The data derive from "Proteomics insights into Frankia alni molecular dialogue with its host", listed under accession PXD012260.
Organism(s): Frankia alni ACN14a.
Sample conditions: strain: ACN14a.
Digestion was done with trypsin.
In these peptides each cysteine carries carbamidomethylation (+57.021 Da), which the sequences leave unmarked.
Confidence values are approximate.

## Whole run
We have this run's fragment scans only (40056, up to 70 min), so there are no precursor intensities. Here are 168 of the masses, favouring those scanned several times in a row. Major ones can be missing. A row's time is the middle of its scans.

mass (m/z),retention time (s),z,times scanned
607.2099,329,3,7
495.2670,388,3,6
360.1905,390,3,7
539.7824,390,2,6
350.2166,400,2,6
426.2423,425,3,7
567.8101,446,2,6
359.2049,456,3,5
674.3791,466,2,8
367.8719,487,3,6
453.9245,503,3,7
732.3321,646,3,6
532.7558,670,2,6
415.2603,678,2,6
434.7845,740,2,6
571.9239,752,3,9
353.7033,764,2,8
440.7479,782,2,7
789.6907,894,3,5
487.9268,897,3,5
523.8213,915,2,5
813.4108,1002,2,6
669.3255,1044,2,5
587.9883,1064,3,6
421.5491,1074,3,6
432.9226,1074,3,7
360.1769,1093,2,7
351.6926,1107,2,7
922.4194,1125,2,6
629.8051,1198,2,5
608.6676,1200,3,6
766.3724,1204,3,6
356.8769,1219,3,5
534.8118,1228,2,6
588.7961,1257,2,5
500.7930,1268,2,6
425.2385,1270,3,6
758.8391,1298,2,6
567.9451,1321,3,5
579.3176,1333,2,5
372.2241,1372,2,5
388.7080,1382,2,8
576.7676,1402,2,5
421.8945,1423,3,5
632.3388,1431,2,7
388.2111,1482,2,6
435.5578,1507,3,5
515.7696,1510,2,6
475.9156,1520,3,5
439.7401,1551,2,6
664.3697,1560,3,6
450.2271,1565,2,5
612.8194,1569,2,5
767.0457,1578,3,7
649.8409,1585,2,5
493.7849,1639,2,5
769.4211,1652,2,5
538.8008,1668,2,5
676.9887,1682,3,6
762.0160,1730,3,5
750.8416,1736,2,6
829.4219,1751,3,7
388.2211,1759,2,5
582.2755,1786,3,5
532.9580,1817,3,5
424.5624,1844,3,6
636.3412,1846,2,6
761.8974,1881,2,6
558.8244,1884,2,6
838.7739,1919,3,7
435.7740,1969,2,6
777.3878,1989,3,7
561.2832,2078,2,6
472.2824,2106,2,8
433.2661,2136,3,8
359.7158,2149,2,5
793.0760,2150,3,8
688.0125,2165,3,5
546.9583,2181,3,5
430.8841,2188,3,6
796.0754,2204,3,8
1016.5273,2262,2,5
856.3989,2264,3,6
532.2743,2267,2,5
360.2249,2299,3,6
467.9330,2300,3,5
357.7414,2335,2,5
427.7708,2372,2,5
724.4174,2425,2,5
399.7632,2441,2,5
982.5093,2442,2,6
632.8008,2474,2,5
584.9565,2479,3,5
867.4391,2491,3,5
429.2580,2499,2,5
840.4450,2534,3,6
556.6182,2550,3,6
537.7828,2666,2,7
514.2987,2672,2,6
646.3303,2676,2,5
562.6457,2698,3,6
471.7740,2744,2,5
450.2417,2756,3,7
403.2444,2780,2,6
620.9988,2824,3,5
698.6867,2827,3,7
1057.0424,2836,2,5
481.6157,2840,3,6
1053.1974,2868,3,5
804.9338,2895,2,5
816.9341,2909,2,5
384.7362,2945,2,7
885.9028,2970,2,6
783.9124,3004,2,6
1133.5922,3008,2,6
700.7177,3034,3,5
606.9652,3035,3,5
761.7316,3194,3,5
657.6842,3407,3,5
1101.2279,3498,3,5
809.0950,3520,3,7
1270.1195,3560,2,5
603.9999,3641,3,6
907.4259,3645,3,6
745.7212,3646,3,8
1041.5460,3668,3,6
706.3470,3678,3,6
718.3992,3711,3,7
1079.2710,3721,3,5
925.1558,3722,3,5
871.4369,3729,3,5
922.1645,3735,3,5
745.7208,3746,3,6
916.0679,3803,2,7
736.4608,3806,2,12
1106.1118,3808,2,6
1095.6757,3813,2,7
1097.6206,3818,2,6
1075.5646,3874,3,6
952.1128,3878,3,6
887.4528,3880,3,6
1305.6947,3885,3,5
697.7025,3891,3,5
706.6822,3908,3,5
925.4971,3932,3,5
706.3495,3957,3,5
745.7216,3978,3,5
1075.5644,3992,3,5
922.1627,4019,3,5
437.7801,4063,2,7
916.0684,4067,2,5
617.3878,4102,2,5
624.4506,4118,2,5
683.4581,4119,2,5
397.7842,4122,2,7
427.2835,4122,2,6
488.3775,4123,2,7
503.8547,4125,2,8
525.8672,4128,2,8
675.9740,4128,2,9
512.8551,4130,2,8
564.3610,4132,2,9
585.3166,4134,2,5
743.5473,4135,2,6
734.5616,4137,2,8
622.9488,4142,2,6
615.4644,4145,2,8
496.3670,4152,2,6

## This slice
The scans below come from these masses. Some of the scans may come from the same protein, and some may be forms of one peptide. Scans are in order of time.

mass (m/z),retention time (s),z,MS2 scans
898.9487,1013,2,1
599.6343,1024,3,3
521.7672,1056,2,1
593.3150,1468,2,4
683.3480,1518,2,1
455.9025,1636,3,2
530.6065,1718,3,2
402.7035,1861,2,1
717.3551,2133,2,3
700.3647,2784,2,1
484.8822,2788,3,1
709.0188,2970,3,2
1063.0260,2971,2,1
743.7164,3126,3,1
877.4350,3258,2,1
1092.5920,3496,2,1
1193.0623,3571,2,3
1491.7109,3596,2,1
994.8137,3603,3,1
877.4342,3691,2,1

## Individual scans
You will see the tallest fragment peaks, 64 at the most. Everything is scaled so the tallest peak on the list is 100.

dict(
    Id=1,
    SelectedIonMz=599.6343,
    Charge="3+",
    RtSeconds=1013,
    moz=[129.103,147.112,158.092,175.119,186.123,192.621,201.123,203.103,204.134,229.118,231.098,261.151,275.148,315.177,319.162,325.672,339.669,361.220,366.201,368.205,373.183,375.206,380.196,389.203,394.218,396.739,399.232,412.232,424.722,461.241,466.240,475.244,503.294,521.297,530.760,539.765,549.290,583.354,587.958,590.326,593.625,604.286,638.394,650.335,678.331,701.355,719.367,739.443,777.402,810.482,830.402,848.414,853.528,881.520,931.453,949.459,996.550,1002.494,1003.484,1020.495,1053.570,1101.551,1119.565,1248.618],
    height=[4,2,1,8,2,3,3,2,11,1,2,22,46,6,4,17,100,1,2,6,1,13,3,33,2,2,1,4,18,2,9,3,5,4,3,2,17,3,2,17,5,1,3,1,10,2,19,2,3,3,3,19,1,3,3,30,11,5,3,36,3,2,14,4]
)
Match: RGTPHEVATEESLNTR, 99%
From: Beta-Isopropylmalate dehydrogenase (leuB, Q0RDJ4)
Fragment annotation: 158.092 -> b3²⁺, 175.119 -> y1, 201.123 -> internal-SL, 203.103 -> internal-TE-CO, 229.118 -> internal-EV, 231.098 -> internal-TE, 275.148 -> b5²⁺, 315.177 -> b3, 339.669 -> b6²⁺, 373.183 -> y3-NH3, 380.196 -> b7-H2O²⁺, 389.203 -> b7²⁺, 394.218 -> b4-H2O, 412.232 -> b4, 424.722 -> b8²⁺, 466.240 -> b9-H2O²⁺, 475.244 -> b9²⁺, 503.294 -> y4, 521.297 -> a5, 530.760 -> b10-H2O²⁺, 539.765 -> b10²⁺, 549.290 -> b5, 590.326 -> y5, 593.625 -> prec-H2O³⁺, 604.286 -> b11²⁺, 650.335 -> a6, 678.331 -> b6, 701.355 -> y6-H2O, 719.367 -> y6, 777.402 -> b7, 830.402 -> y7-H2O, 848.414 -> y7, 931.453 -> y8-H2O, 949.459 -> y8, 1002.494 -> y9-H2O, 1020.495 -> y9, 1101.551 -> y10-H2O, 1119.565 -> y10

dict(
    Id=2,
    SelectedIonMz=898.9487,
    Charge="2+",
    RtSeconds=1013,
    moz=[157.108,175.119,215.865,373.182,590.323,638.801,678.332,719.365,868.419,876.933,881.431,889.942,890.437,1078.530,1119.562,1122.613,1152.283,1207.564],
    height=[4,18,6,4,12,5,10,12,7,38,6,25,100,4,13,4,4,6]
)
The same neutral mass as scan 1, in a different charge state and at about the same time. Shared peaks include that scan's b6, y1, y5, y6 and y10.
Match: RGTPHEVATEESLNTR, 90%
From: Beta-Isopropylmalate dehydrogenase (leuB, Q0RDJ4)
Fragment annotation: 157.108 -> y1-H2O, 175.119 -> y1, 373.182 -> y3-NH3, 590.323 -> y5, 638.801 -> b12-H2O²⁺, 678.332 -> b6, 719.365 -> y6, 889.942 -> prec-H2O²⁺, 890.437 -> prec-NH3²⁺, 1078.530 -> b10, 1119.562 -> y10, 1207.564 -> b11

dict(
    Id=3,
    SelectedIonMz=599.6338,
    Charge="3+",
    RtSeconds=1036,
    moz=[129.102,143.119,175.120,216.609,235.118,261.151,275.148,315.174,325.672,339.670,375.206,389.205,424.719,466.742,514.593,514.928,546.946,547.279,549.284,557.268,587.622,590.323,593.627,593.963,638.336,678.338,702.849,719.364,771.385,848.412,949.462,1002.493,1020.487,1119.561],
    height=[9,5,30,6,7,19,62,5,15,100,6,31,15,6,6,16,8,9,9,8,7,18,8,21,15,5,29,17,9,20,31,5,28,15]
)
The same precursor as scan 1 and at about the same time. Recurring here: that scan's b8²⁺, y1, y5, y6, y7, y8, y9 and y10.
Match: RGTPHEVATEESLNTR, 99%
From: Beta-Isopropylmalate dehydrogenase (leuB, Q0RDJ4)
Fragment annotation: 175.120 -> y1, 235.118 -> internal-PH, 275.148 -> b5²⁺, 315.174 -> b3, 339.670 -> b6²⁺, 389.205 -> b7²⁺, 424.719 -> b8²⁺, 549.284 -> b5, 590.323 -> y5, 593.627 -> prec-H2O³⁺, 593.963 -> prec-NH3³⁺, 678.338 -> b6, 719.364 -> y6, 848.412 -> y7, 949.462 -> y8, 1002.493 -> y9-H2O, 1020.487 -> y9, 1119.561 -> y10

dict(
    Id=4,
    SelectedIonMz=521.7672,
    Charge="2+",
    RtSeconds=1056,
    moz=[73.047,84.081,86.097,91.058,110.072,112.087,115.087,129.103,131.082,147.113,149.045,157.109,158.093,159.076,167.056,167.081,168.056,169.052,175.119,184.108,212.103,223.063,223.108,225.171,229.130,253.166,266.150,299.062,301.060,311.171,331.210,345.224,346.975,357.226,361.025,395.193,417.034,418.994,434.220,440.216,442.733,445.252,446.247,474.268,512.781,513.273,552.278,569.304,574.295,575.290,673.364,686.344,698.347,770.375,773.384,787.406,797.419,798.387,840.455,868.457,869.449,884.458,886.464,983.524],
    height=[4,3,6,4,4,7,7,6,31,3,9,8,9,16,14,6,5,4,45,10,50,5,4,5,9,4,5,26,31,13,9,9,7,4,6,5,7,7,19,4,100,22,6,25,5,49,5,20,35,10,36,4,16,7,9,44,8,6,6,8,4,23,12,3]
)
Match: SAPNVENGVR, 99%
From: AMIN-like domain-containing protein (FRAAL6488, Q0RBS3)
Fragment annotation: 112.087 -> imm R-NH3, 131.082 -> a2, 157.109 -> y1-H2O, 158.093 -> y1-NH3, 159.076 -> b2, 175.119 -> y1, 184.108 -> internal-PN-CO, 212.103 -> internal-PN, 311.171 -> internal-PNV, 331.210 -> y3, 434.220 -> y8-NH3²⁺, 440.216 -> internal-PNVE, 442.733 -> y8²⁺, 445.252 -> y4, 574.295 -> y5, 673.364 -> y6, 770.375 -> y7-NH3, 787.406 -> y7, 884.458 -> y8
Another precursor seems to contribute: RLSPDEVAR (2+), giving 345.224 -> y3, 357.226 -> b3, 474.268 -> y4, 569.304 -> b5, 686.344 -> y6, 698.347 -> b6, 773.384 -> y7, 797.419 -> b7, 868.457 -> b8, 886.464 -> y8

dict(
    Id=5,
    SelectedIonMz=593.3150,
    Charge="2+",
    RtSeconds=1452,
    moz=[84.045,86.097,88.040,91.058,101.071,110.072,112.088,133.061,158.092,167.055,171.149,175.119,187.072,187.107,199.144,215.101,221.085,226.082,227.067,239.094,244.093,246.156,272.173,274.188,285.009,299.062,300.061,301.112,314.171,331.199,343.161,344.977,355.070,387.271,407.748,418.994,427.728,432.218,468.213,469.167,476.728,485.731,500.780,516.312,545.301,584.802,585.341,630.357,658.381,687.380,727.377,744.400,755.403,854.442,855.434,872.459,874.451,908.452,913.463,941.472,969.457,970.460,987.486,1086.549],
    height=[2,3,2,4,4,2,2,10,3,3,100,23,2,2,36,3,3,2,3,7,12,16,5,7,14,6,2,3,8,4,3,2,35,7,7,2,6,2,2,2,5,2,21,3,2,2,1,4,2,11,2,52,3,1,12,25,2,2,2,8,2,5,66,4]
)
Match: VVDQGGNELVR, 99%
From: Tellurium resistance protein (FRAAL0606, Q0RT23)
Fragment annotation: 84.045 -> imm E-H2O, 86.097 -> imm L/I, 88.040 -> imm D, 101.071 -> imm Q, 112.088 -> imm R-NH3, 158.092 -> y1-NH3, 171.149 -> a2, 175.119 -> y1, 187.107 -> internal-VD-CO, 199.144 -> b2, 215.101 -> internal-VD, 244.093 -> internal-DQ, 274.188 -> y2, 301.112 -> internal-DQG, 314.171 -> b3, 343.161 -> internal-VDQ, 387.271 -> y3, 427.728 -> y8-H2O²⁺, 485.731 -> y9-NH3²⁺, 516.312 -> y4, 584.802 -> prec-NH3²⁺, 630.357 -> y5, 687.380 -> y6, 727.377 -> y7-NH3, 744.400 -> y7, 854.442 -> y8-H2O, 855.434 -> y8-NH3, 872.459 -> y8, 970.460 -> y9-NH3, 987.486 -> y9, 1086.549 -> y10

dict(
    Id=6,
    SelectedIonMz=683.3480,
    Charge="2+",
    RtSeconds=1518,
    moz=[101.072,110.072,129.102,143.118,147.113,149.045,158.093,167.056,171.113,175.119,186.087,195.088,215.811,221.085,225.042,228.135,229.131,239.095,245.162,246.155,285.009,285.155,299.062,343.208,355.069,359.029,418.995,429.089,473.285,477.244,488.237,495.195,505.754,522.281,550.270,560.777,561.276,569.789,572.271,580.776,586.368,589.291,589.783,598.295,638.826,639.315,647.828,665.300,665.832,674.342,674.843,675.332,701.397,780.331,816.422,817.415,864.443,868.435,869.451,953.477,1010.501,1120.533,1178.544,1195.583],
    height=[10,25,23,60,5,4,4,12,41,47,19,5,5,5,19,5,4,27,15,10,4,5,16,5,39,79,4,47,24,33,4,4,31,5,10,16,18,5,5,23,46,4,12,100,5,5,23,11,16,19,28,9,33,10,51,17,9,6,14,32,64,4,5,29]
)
Match: AVGQGHN(deam)DLGGLAR, 99%
From: Tellurium resistance protein (FRAAL0606, Q0RT23)
Fragment annotation: 101.072 -> imm Q, 110.072 -> imm H, 143.118 -> a2, 158.093 -> y1-NH3, 171.113 -> b2, 175.119 -> y1, 186.087 -> internal-GQ, 195.088 -> internal-GH, 228.135 -> b3, 229.131 -> y2-NH3, 246.155 -> y2, 285.155 -> internal-VGQ, 473.285 -> y5, 477.244 -> y9²⁺, 505.754 -> y10²⁺, 522.281 -> a6, 550.270 -> b6, 560.777 -> b12²⁺, 561.276 -> y11-NH3²⁺, 569.789 -> y11²⁺, 586.368 -> y6, 589.291 -> y12-H2O²⁺, 589.783 -> y12-NH3²⁺, 598.295 -> y12²⁺, 638.826 -> y13-H2O²⁺, 639.315 -> y13-NH3²⁺, 647.828 -> y13²⁺, 665.300 -> b7, 674.342 -> prec-H2O²⁺, 674.843 -> prec-NH3²⁺, 701.397 -> y7, 780.331 -> b8, 816.422 -> y8, 953.477 -> y9, 1010.501 -> y10, 1120.533 -> b12, 1178.544 -> y12-NH3, 1195.583 -> y12

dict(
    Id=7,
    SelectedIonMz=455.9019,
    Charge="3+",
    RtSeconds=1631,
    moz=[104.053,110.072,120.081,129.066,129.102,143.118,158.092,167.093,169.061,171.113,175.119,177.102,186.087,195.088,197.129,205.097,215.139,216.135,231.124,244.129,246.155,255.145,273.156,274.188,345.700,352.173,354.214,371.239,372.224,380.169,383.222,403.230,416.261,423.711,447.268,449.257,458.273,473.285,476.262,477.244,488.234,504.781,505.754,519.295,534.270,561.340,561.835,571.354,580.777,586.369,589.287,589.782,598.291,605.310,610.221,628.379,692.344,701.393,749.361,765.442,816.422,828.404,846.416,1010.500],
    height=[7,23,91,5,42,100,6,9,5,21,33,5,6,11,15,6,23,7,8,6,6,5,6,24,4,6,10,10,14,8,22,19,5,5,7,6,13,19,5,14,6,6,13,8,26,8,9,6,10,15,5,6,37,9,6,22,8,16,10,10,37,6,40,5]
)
The same neutral mass as scan 6, in a different charge state, but 2 min later. Shared peaks include that scan's y5, y6, y7, y8, y9²⁺, y10, y10²⁺ and y12²⁺.
Match: AVGQGHN(deam)DLGGLAR, 99%
From: Tellurium resistance protein (FRAAL0606, Q0RT23)
Fragment annotation: 110.072 -> imm H, 143.118 -> a2, 158.092 -> y1-NH3, 171.113 -> b2, 175.119 -> y1, 246.155 -> y2, 380.169 -> internal-GQGH, 416.261 -> y4, 473.285 -> y5, 477.244 -> y9²⁺, 505.754 -> y10²⁺, 586.369 -> y6, 589.287 -> y12-H2O²⁺, 589.782 -> y12-NH3²⁺, 598.291 -> y12²⁺, 701.393 -> y7, 816.422 -> y8, 1010.500 -> y10

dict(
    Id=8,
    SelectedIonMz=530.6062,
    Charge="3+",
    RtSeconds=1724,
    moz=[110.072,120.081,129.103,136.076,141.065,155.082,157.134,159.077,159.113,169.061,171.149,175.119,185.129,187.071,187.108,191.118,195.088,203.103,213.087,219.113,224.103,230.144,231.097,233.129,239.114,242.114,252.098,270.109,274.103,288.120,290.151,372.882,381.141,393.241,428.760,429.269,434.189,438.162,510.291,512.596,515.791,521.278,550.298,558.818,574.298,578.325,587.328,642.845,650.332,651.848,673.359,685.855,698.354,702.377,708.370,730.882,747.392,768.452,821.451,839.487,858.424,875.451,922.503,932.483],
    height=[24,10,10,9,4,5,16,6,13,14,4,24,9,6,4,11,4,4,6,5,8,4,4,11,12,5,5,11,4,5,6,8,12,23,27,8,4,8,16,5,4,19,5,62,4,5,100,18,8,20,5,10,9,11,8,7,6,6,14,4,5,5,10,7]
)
Match: EGTEGPYAGAGGVLRR, 99%
From: Beta-Isopropylmalate dehydrogenase (leuB, Q0RDJ4)
Fragment annotation: 136.076 -> imm Y, 155.082 -> internal-GP, 159.077 -> a2, 169.061 -> b2-H2O, 175.119 -> y1, 187.071 -> b2, 203.103 -> internal-TE-CO, 213.087 -> internal-TE-H2O, 231.097 -> internal-TE, 270.109 -> b3-H2O, 288.120 -> b3, 393.241 -> y8²⁺, 428.760 -> y9²⁺, 510.291 -> y10²⁺, 558.818 -> y11²⁺, 587.328 -> y12²⁺, 642.845 -> y13-H2O²⁺, 651.848 -> y13²⁺, 702.377 -> y14²⁺, 730.882 -> y15²⁺, 768.452 -> y8-NH3, 839.487 -> y9-NH3

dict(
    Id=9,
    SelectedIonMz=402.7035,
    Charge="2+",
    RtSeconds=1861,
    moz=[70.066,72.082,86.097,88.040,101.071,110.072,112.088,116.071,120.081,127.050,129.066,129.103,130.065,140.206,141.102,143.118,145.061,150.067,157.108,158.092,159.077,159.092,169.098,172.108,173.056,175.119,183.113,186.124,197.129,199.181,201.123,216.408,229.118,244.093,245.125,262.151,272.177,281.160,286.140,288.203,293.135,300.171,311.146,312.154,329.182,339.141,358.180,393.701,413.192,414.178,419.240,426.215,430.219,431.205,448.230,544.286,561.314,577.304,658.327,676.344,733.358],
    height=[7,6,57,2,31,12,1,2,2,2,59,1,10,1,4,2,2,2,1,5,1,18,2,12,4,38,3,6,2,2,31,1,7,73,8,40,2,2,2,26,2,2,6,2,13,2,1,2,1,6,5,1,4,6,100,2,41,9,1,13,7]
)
Match: AGDLWSR, 99%
From: Beta-Isopropylmalate dehydrogenase (leuB, Q0RDJ4)
Fragment annotation: 86.097 -> imm L/I, 88.040 -> imm D, 101.071 -> a2, 112.088 -> imm R-NH3, 129.066 -> b2, 145.061 -> internal-GD-CO, 157.108 -> y1-H2O, 158.092 -> y1-NH3, 159.092 -> imm W, 173.056 -> internal-GD, 175.119 -> y1, 201.123 -> internal-DL-CO, 229.118 -> internal-DL, 244.093 -> b3, 245.125 -> y2-NH3, 262.151 -> y2, 272.177 -> internal-LW-CO, 281.160 -> y4²⁺, 286.140 -> internal-GDL, 300.171 -> internal-LW, 358.180 -> y6-H2O²⁺, 393.701 -> prec-H2O²⁺, 430.219 -> y3-H2O, 431.205 -> y3-NH3, 448.230 -> y3, 544.286 -> y4-NH3, 561.314 -> y4, 658.327 -> y5-H2O, 676.344 -> y5, 733.358 -> y6

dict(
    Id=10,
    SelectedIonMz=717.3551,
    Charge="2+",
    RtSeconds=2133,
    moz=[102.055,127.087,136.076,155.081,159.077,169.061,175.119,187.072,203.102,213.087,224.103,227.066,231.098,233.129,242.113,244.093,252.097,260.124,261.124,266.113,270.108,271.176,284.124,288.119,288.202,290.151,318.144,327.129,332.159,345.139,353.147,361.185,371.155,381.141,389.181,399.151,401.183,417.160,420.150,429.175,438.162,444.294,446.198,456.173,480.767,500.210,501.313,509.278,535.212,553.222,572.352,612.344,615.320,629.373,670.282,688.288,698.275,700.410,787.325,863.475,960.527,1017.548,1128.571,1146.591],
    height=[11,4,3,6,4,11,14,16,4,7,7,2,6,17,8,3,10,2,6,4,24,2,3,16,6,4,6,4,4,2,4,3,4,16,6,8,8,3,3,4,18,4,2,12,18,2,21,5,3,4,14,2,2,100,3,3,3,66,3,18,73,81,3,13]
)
Against scan 8, the neutral mass is about 156.10 Da lighter. The peaks in common include scan 8's b2, b3 and y1. Shifted by that mass, divided by the ion's charge: scan 8's y11²⁺ to 480.767 (y10²⁺ here), y12²⁺ to 509.278 (y11²⁺ here).
Match: EGTEGPYAGAGGVLR, 99%
From: Beta-Isopropylmalate dehydrogenase (leuB, Q0RDJ4)
Fragment annotation: 102.055 -> a1, 127.087 -> internal-GP-CO, 136.076 -> imm Y, 155.081 -> internal-GP, 159.077 -> a2, 169.061 -> b2-H2O, 175.119 -> y1, 187.072 -> b2, 203.102 -> internal-TE-CO, 213.087 -> internal-TE-H2O, 231.098 -> internal-TE, 233.129 -> internal-PY-CO, 260.124 -> a3, 261.124 -> internal-PY, 266.113 -> internal-EGP-H2O, 270.108 -> b3-H2O, 271.176 -> y2-NH3, 284.124 -> internal-EGP, 288.119 -> b3, 288.202 -> y2, 318.144 -> internal-GPY, 332.159 -> internal-PYA, 345.139 -> internal-GTEG, 389.181 -> internal-GPYA, 399.151 -> b4-H2O, 417.160 -> b4, 444.294 -> y4, 456.173 -> b5-H2O, 480.767 -> y10²⁺, 501.313 -> y5, 509.278 -> y11²⁺, 553.222 -> b6-H2O, 572.352 -> y6, 612.344 -> y7-NH3, 615.320 -> y13-H2O²⁺, 629.373 -> y7, 700.410 -> y8, 787.325 -> b8-H2O, 863.475 -> y9, 960.527 -> y10, 1017.548 -> y11, 1128.571 -> y12-H2O, 1146.591 -> y12

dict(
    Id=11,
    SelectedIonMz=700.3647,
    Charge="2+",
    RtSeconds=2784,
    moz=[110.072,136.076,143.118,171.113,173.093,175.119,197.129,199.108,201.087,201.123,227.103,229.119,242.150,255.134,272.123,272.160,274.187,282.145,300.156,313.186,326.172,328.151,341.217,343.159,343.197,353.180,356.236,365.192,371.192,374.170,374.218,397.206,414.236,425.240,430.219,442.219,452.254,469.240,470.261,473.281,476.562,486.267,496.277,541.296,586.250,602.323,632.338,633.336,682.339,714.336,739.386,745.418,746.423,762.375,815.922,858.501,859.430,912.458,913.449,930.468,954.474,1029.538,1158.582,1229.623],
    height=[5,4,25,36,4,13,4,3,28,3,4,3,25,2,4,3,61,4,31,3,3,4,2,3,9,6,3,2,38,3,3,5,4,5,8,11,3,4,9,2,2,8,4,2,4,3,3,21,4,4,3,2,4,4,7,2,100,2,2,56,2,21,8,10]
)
Match: AVAEVAPEFPDVR, 99%
From: Beta-Isopropylmalate dehydrogenase (leuB, Q0RDJ4)
Fragment annotation: 143.118 -> a2, 171.113 -> b2, 173.093 -> internal-AE-CO, 175.119 -> y1, 199.108 -> internal-PE-CO, 201.087 -> internal-AE, 201.123 -> internal-EV-CO, 227.103 -> internal-PE, 229.119 -> internal-EV, 242.150 -> b3, 274.187 -> y2, 282.145 -> internal-VAE-H2O, 300.156 -> internal-VAE, 343.197 -> a4, 353.180 -> b4-H2O, 371.192 -> b4, 374.170 -> internal-PEF, 397.206 -> internal-EVAP, 430.219 -> y7²⁺, 452.254 -> b5-H2O, 469.240 -> y4-NH3, 470.261 -> b5, 486.267 -> y4, 541.296 -> b6, 586.250 -> internal-PEFPD, 633.336 -> y5, 762.375 -> y6, 859.430 -> y7, 912.458 -> y8-H2O, 913.449 -> y8-NH3, 930.468 -> y8, 1029.538 -> y9, 1158.582 -> y10, 1229.623 -> y11

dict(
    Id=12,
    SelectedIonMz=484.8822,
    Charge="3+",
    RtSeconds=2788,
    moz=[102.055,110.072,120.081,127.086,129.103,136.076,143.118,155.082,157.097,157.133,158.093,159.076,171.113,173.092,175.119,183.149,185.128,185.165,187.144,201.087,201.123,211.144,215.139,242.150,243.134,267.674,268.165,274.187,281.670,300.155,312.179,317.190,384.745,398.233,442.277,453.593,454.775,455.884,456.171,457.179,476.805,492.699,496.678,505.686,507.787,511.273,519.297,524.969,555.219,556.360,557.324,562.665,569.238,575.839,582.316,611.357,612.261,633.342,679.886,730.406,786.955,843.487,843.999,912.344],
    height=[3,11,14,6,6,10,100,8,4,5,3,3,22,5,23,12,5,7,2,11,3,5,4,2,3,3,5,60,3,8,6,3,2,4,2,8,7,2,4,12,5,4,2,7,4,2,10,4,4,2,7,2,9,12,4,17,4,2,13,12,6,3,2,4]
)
Compared with scan 11, the neutral mass is about 52.91 Da heavier. The peaks in common include scan 11's b2, b3, y1, y2 and y5. Shifted by that mass: that scan's y7 to 912.344.
Match: AVAEVAPEFPDVR with an iron(III) ion in place of three protons (+52.911 Da); the site is not settled, 90%
From: Beta-Isopropylmalate dehydrogenase (leuB, Q0RDJ4)
Fragment annotation: 102.055 -> imm E, 120.081 -> imm F, 143.118 -> a2, 158.093 -> y1-NH3, 171.113 -> b2, 173.092 -> internal-AE-CO, 175.119 -> y1, 201.087 -> internal-AE, 242.150 -> b3, 268.165 -> internal-VAP, 274.187 -> y2, 300.155 -> internal-VAE, 633.342 -> y5, 912.344 -> y7

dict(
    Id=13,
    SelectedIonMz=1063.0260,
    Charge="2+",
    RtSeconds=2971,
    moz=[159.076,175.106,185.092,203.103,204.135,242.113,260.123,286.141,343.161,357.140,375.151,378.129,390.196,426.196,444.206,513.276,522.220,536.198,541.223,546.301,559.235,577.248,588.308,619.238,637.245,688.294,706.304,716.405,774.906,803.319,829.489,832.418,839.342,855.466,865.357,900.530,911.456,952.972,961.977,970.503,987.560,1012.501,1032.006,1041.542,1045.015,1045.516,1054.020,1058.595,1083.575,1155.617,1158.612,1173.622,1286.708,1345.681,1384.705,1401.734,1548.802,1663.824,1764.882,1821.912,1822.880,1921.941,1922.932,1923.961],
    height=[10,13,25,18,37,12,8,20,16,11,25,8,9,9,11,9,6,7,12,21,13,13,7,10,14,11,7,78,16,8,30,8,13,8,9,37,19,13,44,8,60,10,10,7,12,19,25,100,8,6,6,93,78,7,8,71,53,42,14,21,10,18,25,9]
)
Match: TTTGTDFDLDASAIGLRADGK, 99%
From: Tellurium resistance protein (FRAAL0606, Q0RT23)
Fragment annotation: 159.076 -> internal-TG, 175.106 -> a2, 185.092 -> b2-H2O, 203.103 -> b2, 204.135 -> y2, 242.113 -> internal-TTG-H2O, 260.123 -> internal-TTG, 286.141 -> b3-H2O, 343.161 -> b4-H2O, 375.151 -> internal-TGTD, 378.129 -> internal-DFD, 390.196 -> y4, 444.206 -> b5-H2O, 546.301 -> y5, 559.235 -> b6-H2O, 577.248 -> b6, 706.304 -> b7-H2O, 716.405 -> y7, 774.906 -> y15²⁺, 829.489 -> y8, 832.418 -> y16²⁺, 839.342 -> b8, 900.530 -> y9, 911.456 -> y18²⁺, 952.972 -> y19-H2O²⁺, 961.977 -> y19²⁺, 987.560 -> y10, 1012.501 -> y20²⁺, 1054.020 -> prec-H2O²⁺, 1058.595 -> y11, 1155.617 -> y12-H2O, 1173.622 -> y12, 1286.708 -> y13, 1384.705 -> y14-NH3, 1401.734 -> y14, 1548.802 -> y15, 1663.824 -> y16, 1764.882 -> y17, 1821.912 -> y18, 1922.932 -> y19

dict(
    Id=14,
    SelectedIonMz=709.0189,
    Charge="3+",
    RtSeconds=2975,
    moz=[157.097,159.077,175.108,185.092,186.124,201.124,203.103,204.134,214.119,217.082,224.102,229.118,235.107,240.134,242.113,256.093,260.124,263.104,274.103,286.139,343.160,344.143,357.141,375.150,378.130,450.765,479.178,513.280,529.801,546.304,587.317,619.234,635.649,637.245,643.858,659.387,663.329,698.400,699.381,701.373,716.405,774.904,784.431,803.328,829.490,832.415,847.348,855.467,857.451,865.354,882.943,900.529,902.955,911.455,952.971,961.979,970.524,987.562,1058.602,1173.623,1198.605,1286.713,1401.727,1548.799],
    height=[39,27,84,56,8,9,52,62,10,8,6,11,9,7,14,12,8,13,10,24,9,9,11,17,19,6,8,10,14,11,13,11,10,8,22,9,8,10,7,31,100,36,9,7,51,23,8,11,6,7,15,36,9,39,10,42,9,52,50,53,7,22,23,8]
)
The same neutral mass as scan 13, at another charge and at about the same time. Recurring here: that scan's y12, y13, y14, y15, y15²⁺, y16²⁺, y18²⁺ and y19²⁺.
Match: TTTGTDFDLDASAIGLRADGK, 99%
From: Tellurium resistance protein (FRAAL0606, Q0RT23)
Fragment annotation: 159.077 -> internal-TG, 175.108 -> a2, 185.092 -> b2-H2O, 186.124 -> y2-H2O, 201.124 -> internal-DL-CO, 203.103 -> b2, 204.134 -> y2, 217.082 -> internal-TD, 229.118 -> internal-DL, 235.107 -> internal-DF-CO, 242.113 -> internal-TTG-H2O, 256.093 -> internal-GTD-H2O, 260.124 -> internal-TTG, 263.104 -> internal-DF, 274.103 -> internal-GTD, 286.139 -> b3-H2O, 343.160 -> b4-H2O, 344.143 -> internal-DLD, 375.150 -> internal-TGTD, 378.130 -> internal-DFD, 450.765 -> y9²⁺, 479.178 -> internal-TDFD, 529.801 -> y11²⁺, 546.304 -> y5, 587.317 -> y12²⁺, 643.858 -> y13²⁺, 659.387 -> y6, 698.400 -> y7-H2O, 699.381 -> y7-NH3, 701.373 -> y14²⁺, 716.405 -> y7, 774.904 -> y15²⁺, 829.490 -> y8, 832.415 -> y16²⁺, 882.943 -> y17²⁺, 900.529 -> y9, 911.455 -> y18²⁺, 952.971 -> y19-H2O²⁺, 961.979 -> y19²⁺, 970.524 -> y10-NH3, 987.562 -> y10, 1058.602 -> y11, 1173.623 -> y12, 1286.713 -> y13, 1401.727 -> y14, 1548.799 -> y15

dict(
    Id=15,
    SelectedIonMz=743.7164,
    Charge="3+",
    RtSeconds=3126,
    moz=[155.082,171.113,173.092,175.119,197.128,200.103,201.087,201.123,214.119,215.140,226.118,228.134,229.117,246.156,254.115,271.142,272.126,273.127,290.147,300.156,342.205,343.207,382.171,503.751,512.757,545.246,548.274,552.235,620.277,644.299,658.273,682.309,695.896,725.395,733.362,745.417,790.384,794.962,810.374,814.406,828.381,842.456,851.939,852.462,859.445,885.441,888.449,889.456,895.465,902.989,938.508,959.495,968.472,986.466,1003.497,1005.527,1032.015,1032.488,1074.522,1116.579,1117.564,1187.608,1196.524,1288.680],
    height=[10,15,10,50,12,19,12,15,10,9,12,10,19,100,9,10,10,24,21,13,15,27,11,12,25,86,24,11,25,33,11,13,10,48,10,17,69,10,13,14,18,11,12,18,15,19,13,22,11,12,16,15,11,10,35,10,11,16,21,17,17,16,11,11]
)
Match: QAAEAGTAQLTALNVGLGW(ox)DAR, 70%
From: Tellurium resistance protein (FRAAL0606, Q0RT23), if the peptide is right
Fragment annotation: 155.082 -> internal-TA-H2O, 171.113 -> internal-GL, 173.092 -> internal-TA, 175.119 -> y1, 197.128 -> internal-LT-H2O, 200.103 -> b2, 201.087 -> internal-AE, 214.119 -> internal-NV, 215.140 -> internal-LT, 228.134 -> internal-LN, 246.156 -> y2, 254.115 -> b3-NH3, 271.142 -> b3, 272.126 -> internal-AAE, 273.127 -> y4-H2O²⁺, 382.171 -> b4-H2O, 545.246 -> y4-H2O, 620.277 -> y5, 682.309 -> b8-H2O, 733.362 -> y6, 790.384 -> y7, 810.374 -> b9-H2O, 828.381 -> b9, 889.456 -> y8, 986.466 -> y9-NH3, 1003.497 -> y9, 1116.579 -> y10, 1187.608 -> y11

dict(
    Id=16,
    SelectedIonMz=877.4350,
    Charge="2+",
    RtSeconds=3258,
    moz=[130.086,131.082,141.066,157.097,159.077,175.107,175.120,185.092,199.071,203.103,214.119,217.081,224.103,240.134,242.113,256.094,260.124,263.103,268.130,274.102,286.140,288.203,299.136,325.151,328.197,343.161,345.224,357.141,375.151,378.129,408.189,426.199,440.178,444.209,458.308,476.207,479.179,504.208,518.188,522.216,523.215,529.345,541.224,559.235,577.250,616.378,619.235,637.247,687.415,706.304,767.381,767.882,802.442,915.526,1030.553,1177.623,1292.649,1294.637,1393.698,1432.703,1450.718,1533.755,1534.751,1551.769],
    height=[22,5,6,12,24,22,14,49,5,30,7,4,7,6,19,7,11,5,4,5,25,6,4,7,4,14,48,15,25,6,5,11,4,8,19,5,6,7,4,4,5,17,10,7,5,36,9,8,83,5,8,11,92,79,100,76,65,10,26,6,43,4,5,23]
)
Compared with scan 14, the neutral mass is about 371.18 Da lighter. The peaks in common include that scan's b2. Shifted by that mass: that scan's y5 to 175.120 (y1 here), y6 to 288.203 (y2 here), y7 to 345.224 (y3 here), y8 to 458.308 (y4 here), y9 to 529.345 (y5 here).
Match: TTTGTDFDLDASAIGLR, 99%
From: Tellurium resistance protein (FRAAL0606, Q0RT23)
Fragment annotation: 131.082 -> internal-TG-CO, 141.066 -> internal-TG-H2O, 159.077 -> internal-TG, 175.107 -> a2, 175.120 -> y1, 185.092 -> b2-H2O, 199.071 -> internal-TD-H2O, 203.103 -> b2, 217.081 -> internal-TD, 242.113 -> internal-TTG-H2O, 256.094 -> internal-GTD-H2O, 260.124 -> internal-TTG, 263.103 -> internal-DF, 274.102 -> internal-GTD, 286.140 -> b3-H2O, 288.203 -> y2, 328.197 -> y3-NH3, 343.161 -> b4-H2O, 345.224 -> y3, 375.151 -> internal-TGTD, 378.129 -> internal-DFD, 444.209 -> b5-H2O, 458.308 -> y4, 479.179 -> internal-TDFD, 529.345 -> y5, 559.235 -> b6-H2O, 577.250 -> b6, 616.378 -> y6, 687.415 -> y7, 706.304 -> b7-H2O, 767.381 -> y15-H2O²⁺, 767.882 -> y15-H2O²⁺ M+1, 802.442 -> y8, 915.526 -> y9, 1030.553 -> y10, 1177.623 -> y11, 1292.649 -> y12, 1393.698 -> y13, 1432.703 -> y14-H2O, 1450.718 -> y14, 1533.755 -> y15-H2O, 1534.751 -> y15-NH3, 1551.769 -> y15

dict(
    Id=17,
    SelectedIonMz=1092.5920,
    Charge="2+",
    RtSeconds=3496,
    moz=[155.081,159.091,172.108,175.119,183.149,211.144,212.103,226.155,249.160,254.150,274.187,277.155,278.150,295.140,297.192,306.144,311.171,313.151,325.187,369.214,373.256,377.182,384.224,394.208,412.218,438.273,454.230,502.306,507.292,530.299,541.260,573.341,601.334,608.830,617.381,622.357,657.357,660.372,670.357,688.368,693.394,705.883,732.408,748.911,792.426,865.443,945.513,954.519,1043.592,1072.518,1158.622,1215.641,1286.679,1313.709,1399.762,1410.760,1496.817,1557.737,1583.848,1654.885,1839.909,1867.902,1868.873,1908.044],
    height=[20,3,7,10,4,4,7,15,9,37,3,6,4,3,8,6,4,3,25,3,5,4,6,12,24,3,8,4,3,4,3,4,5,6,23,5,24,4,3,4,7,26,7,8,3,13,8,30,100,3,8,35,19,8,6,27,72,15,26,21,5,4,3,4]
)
Match: LYPGVASPLAGDPTIDMIVVR, 99%
From: Beta-Isopropylmalate dehydrogenase (leuB, Q0RDJ4)
Fragment annotation: 155.081 -> internal-PG, 175.119 -> y1, 183.149 -> internal-PL-CO, 211.144 -> internal-PL, 249.160 -> a2, 254.150 -> internal-PGV, 274.187 -> y2, 277.155 -> b2, 325.187 -> internal-PGVA, 369.214 -> internal-ASPL, 373.256 -> y3, 412.218 -> internal-PGVAS, 454.230 -> internal-PLAGD, 502.306 -> a5, 530.299 -> b5, 573.341 -> a6, 601.334 -> b6, 617.381 -> y5, 660.372 -> a7, 670.357 -> b7-H2O, 688.368 -> b7, 732.408 -> y6, 748.911 -> y14²⁺, 792.426 -> y15²⁺, 945.513 -> y19-H2O²⁺, 954.519 -> y19²⁺, 1043.592 -> y9, 1158.622 -> y10, 1215.641 -> y11, 1286.679 -> y12, 1399.762 -> y13, 1496.817 -> y14, 1583.848 -> y15, 1654.885 -> y16, 1908.044 -> y19
Another precursor seems to contribute: ERFPDELNAWLADPNVPPPGGESLISTVTR (3+), giving 1313.709 -> y13, 1410.760 -> y14, 1557.737 -> b13, 1867.902 -> b16

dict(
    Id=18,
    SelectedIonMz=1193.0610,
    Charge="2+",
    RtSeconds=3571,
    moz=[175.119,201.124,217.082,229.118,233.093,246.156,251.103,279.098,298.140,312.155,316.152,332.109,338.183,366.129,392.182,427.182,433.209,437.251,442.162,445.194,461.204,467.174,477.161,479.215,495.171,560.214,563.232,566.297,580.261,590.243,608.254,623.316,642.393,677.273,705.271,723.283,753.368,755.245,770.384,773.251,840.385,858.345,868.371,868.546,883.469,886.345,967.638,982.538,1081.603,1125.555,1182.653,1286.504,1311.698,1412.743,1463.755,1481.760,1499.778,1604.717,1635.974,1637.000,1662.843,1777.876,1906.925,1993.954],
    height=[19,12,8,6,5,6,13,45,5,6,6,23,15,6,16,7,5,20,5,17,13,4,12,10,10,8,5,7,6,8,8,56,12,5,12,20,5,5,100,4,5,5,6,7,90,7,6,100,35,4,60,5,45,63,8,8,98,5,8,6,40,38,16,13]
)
Match: YDLSEDYSTETVVIFGEVYR, 99%
From: Tellurium resistance protein (FRAAL0606, Q0RT23)
Fragment annotation: 175.119 -> y1, 201.124 -> internal-LS, 217.082 -> internal-SE, 229.118 -> internal-DL, 251.103 -> a2, 279.098 -> b2, 298.140 -> internal-DLS-H2O, 316.152 -> internal-DLS, 332.109 -> internal-SED, 338.183 -> y2, 366.129 -> internal-DYS, 392.182 -> b3, 433.209 -> internal-FGEV, 437.251 -> y3, 445.194 -> internal-DLSE, 461.204 -> b4-H2O, 479.215 -> b4, 495.171 -> internal-SEDY, 566.297 -> y4, 580.261 -> a5, 590.243 -> b5-H2O, 608.254 -> b5, 623.316 -> y5, 705.271 -> b6-H2O, 723.283 -> b6, 770.384 -> y6, 883.469 -> y7, 886.345 -> b7, 982.538 -> y8, 1081.603 -> y9, 1182.653 -> y10, 1286.504 -> b11-H2O, 1311.698 -> y11, 1412.743 -> y12, 1481.760 -> y13-H2O, 1499.778 -> y13, 1662.843 -> y14, 1777.876 -> y15, 1906.925 -> y16, 1993.954 -> y17

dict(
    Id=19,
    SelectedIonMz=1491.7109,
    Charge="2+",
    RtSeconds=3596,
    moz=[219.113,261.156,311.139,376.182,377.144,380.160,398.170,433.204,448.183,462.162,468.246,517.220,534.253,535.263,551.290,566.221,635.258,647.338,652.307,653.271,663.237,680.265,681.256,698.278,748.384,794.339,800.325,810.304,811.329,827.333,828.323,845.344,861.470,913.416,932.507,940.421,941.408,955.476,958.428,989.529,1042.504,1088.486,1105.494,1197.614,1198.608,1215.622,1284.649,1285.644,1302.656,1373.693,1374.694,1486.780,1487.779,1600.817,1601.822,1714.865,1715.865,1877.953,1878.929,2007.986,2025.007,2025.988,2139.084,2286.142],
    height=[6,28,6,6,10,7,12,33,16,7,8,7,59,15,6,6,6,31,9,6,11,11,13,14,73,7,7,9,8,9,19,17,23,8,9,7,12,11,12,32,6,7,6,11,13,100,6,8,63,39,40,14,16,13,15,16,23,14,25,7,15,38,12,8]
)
Match: AFNDSYFIFYNNLASPEGAITLTGDNK, 99%
From: Tellurium resistance protein (FRAAL0606, Q0RT23)
Fragment annotation: 219.113 -> b2, 261.156 -> y2, 311.139 -> internal-YF, 376.182 -> y3, 377.144 -> internal-FND, 380.160 -> internal-SYF-H2O, 398.170 -> internal-SYF, 433.204 -> y4, 448.183 -> b4, 468.246 -> internal-PEGAI, 534.253 -> y5, 647.338 -> y6, 680.265 -> b6-H2O, 681.256 -> b6-NH3, 698.278 -> b6, 748.384 -> y7, 827.333 -> b7-H2O, 828.323 -> b7-NH3, 845.344 -> b7, 861.470 -> y8, 932.507 -> y9, 940.421 -> b8-H2O, 941.408 -> b8-NH3, 958.428 -> b8, 989.529 -> y10, 1105.494 -> b9, 1197.614 -> y12-H2O, 1198.608 -> y12-NH3, 1215.622 -> y12, 1284.649 -> y13-H2O, 1285.644 -> y13-H2O M+1, 1302.656 -> y13, 1373.693 -> y14, 1374.694 -> y14 M+1, 1486.780 -> y15, 1487.779 -> y15 M+1, 1600.817 -> y16, 1601.822 -> y16 M+1, 1714.865 -> y17, 1715.865 -> y17 M+1, 2007.986 -> y19-NH3, 2025.007 -> y19

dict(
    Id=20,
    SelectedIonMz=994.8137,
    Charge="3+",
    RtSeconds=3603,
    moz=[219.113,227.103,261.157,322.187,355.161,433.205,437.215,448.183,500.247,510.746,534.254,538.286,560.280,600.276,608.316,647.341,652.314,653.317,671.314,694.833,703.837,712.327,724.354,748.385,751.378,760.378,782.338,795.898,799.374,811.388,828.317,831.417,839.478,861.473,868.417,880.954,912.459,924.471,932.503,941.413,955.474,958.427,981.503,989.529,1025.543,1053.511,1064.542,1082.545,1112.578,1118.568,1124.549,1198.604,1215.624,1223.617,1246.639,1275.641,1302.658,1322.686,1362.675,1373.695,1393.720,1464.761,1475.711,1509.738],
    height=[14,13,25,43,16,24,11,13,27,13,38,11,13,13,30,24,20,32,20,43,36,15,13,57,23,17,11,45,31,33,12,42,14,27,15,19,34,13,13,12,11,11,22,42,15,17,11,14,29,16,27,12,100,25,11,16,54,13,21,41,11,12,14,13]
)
Same neutral mass as scan 19, in a different charge state and at about the same time. The peaks in common include that scan's y6, y7, y8, y9, y10, y12, y13 and y14.
Match: AFNDSYFIFYNNLASPEGAITLTGDNK, 99%
From: Tellurium resistance protein (FRAAL0606, Q0RT23)
Fragment annotation: 219.113 -> b2, 261.157 -> y2, 355.161 -> internal-PEGA, 433.205 -> y4, 448.183 -> b4, 534.254 -> y5, 608.316 -> y12²⁺, 647.341 -> y6, 748.385 -> y7, 828.317 -> b7-NH3, 861.473 -> y8, 932.503 -> y9, 941.413 -> b8-NH3, 958.427 -> b8, 989.529 -> y10, 1118.568 -> y11, 1198.604 -> y12-NH3, 1215.624 -> y12, 1302.658 -> y13, 1373.695 -> y14

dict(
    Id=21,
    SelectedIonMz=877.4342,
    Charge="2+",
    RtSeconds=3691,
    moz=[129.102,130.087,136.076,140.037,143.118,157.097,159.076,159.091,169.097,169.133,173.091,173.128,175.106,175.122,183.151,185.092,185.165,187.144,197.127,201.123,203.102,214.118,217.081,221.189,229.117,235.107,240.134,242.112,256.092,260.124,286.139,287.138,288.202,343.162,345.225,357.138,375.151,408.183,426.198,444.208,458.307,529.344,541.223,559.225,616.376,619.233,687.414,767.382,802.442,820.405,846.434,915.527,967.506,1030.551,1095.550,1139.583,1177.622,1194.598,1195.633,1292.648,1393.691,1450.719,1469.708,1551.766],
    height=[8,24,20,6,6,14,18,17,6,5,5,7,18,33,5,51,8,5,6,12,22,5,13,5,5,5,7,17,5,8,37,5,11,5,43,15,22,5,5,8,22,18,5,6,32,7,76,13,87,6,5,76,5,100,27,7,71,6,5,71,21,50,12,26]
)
Same precursor as scan 16, but 7 min later. Shared peaks include scan 16's y8, y9, y10, y11, y12, y13, y14 and y15.
Match: TTTGTDFDLDASAIGLR, 99%
From: Tellurium resistance protein (FRAAL0606, Q0RT23)
Fragment annotation: 159.076 -> internal-TG, 175.106 -> a2, 175.122 -> y1, 185.092 -> b2-H2O, 201.123 -> internal-DL-CO, 203.102 -> b2, 217.081 -> internal-TD, 229.117 -> internal-DL, 242.112 -> internal-TTG-H2O, 260.124 -> internal-TTG, 286.139 -> b3-H2O, 288.202 -> y2, 343.162 -> b4-H2O, 345.225 -> y3, 375.151 -> internal-TGTD, 444.208 -> b5-H2O, 458.307 -> y4, 529.344 -> y5, 616.376 -> y6, 687.414 -> y7, 767.382 -> y15-H2O²⁺, 802.442 -> y8, 915.527 -> y9, 1030.551 -> y10, 1177.622 -> y11, 1292.648 -> y12, 1393.691 -> y13, 1450.719 -> y14, 1551.766 -> y15

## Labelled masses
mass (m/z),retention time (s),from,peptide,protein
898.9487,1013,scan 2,RGTPHEVATEESLNTR,leuB
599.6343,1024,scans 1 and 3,RGTPHEVATEESLNTR,leuB
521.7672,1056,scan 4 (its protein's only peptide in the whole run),SAPNVENGVR,AMIN-like domain-containing protein (Q0RBS3) (rests on one peptide)
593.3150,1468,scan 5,VVDQGGNELVR,Tellurium resistance protein (Q0RT23)
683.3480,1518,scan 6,AVGQGHN(deam)DLGGLAR,Tellurium resistance protein (Q0RT23)
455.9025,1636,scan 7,AVGQGHN(deam)DLGGLAR,Tellurium resistance protein (Q0RT23)
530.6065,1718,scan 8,EGTEGPYAGAGGVLRR,leuB
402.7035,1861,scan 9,AGDLWSR,leuB
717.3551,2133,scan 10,EGTEGPYAGAGGVLR,leuB
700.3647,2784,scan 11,AVAEVAPEFPDVR,leuB
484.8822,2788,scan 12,"AVAEVAPEFPDVR, carrying an iron(III) ion in place of three protons (+52.911 Da) at an undetermined site",leuB
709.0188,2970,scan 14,TTTGTDFDLDASAIGLRADGK,Tellurium resistance protein (Q0RT23)
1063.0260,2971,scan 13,TTTGTDFDLDASAIGLRADGK,Tellurium resistance protein (Q0RT23)
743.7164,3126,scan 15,QAAEAGTAQLTALNVGLGW(ox)DAR (uncertain),"Tellurium resistance protein (Q0RT23), if the peptide is right"
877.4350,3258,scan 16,TTTGTDFDLDASAIGLR,Tellurium resistance protein (Q0RT23)
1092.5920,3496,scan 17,LYPGVASPLAGDPTIDMIVVR,leuB
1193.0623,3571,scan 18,YDLSEDYSTETVVIFGEVYR,Tellurium resistance protein (Q0RT23)
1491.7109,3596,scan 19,AFNDSYFIFYNNLASPEGAITLTGDNK,Tellurium resistance protein (Q0RT23)
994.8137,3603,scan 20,AFNDSYFIFYNNLASPEGAITLTGDNK,Tellurium resistance protein (Q0RT23)
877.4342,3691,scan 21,TTTGTDFDLDASAIGLR,Tellurium resistance protein (Q0RT23)

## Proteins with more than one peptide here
- Scans 1, 2, 3, 8, 9, 10, 11, 12 and 17: 6 peptides of Beta-Isopropylmalate dehydrogenase (leuB, Q0RDJ4). These scans cover residues 97-148 and 182-201 of its 338 residues.
- Scans 5, 6, 7, 13, 14, 16, 18, 19, 20 and 21: 6 peptides of Tellurium resistance protein (FRAAL0606, Q0RT23). These scans cover residues 38-85, 136-166 and 175-188 of its 194 residues. Scan 15 may belong here too.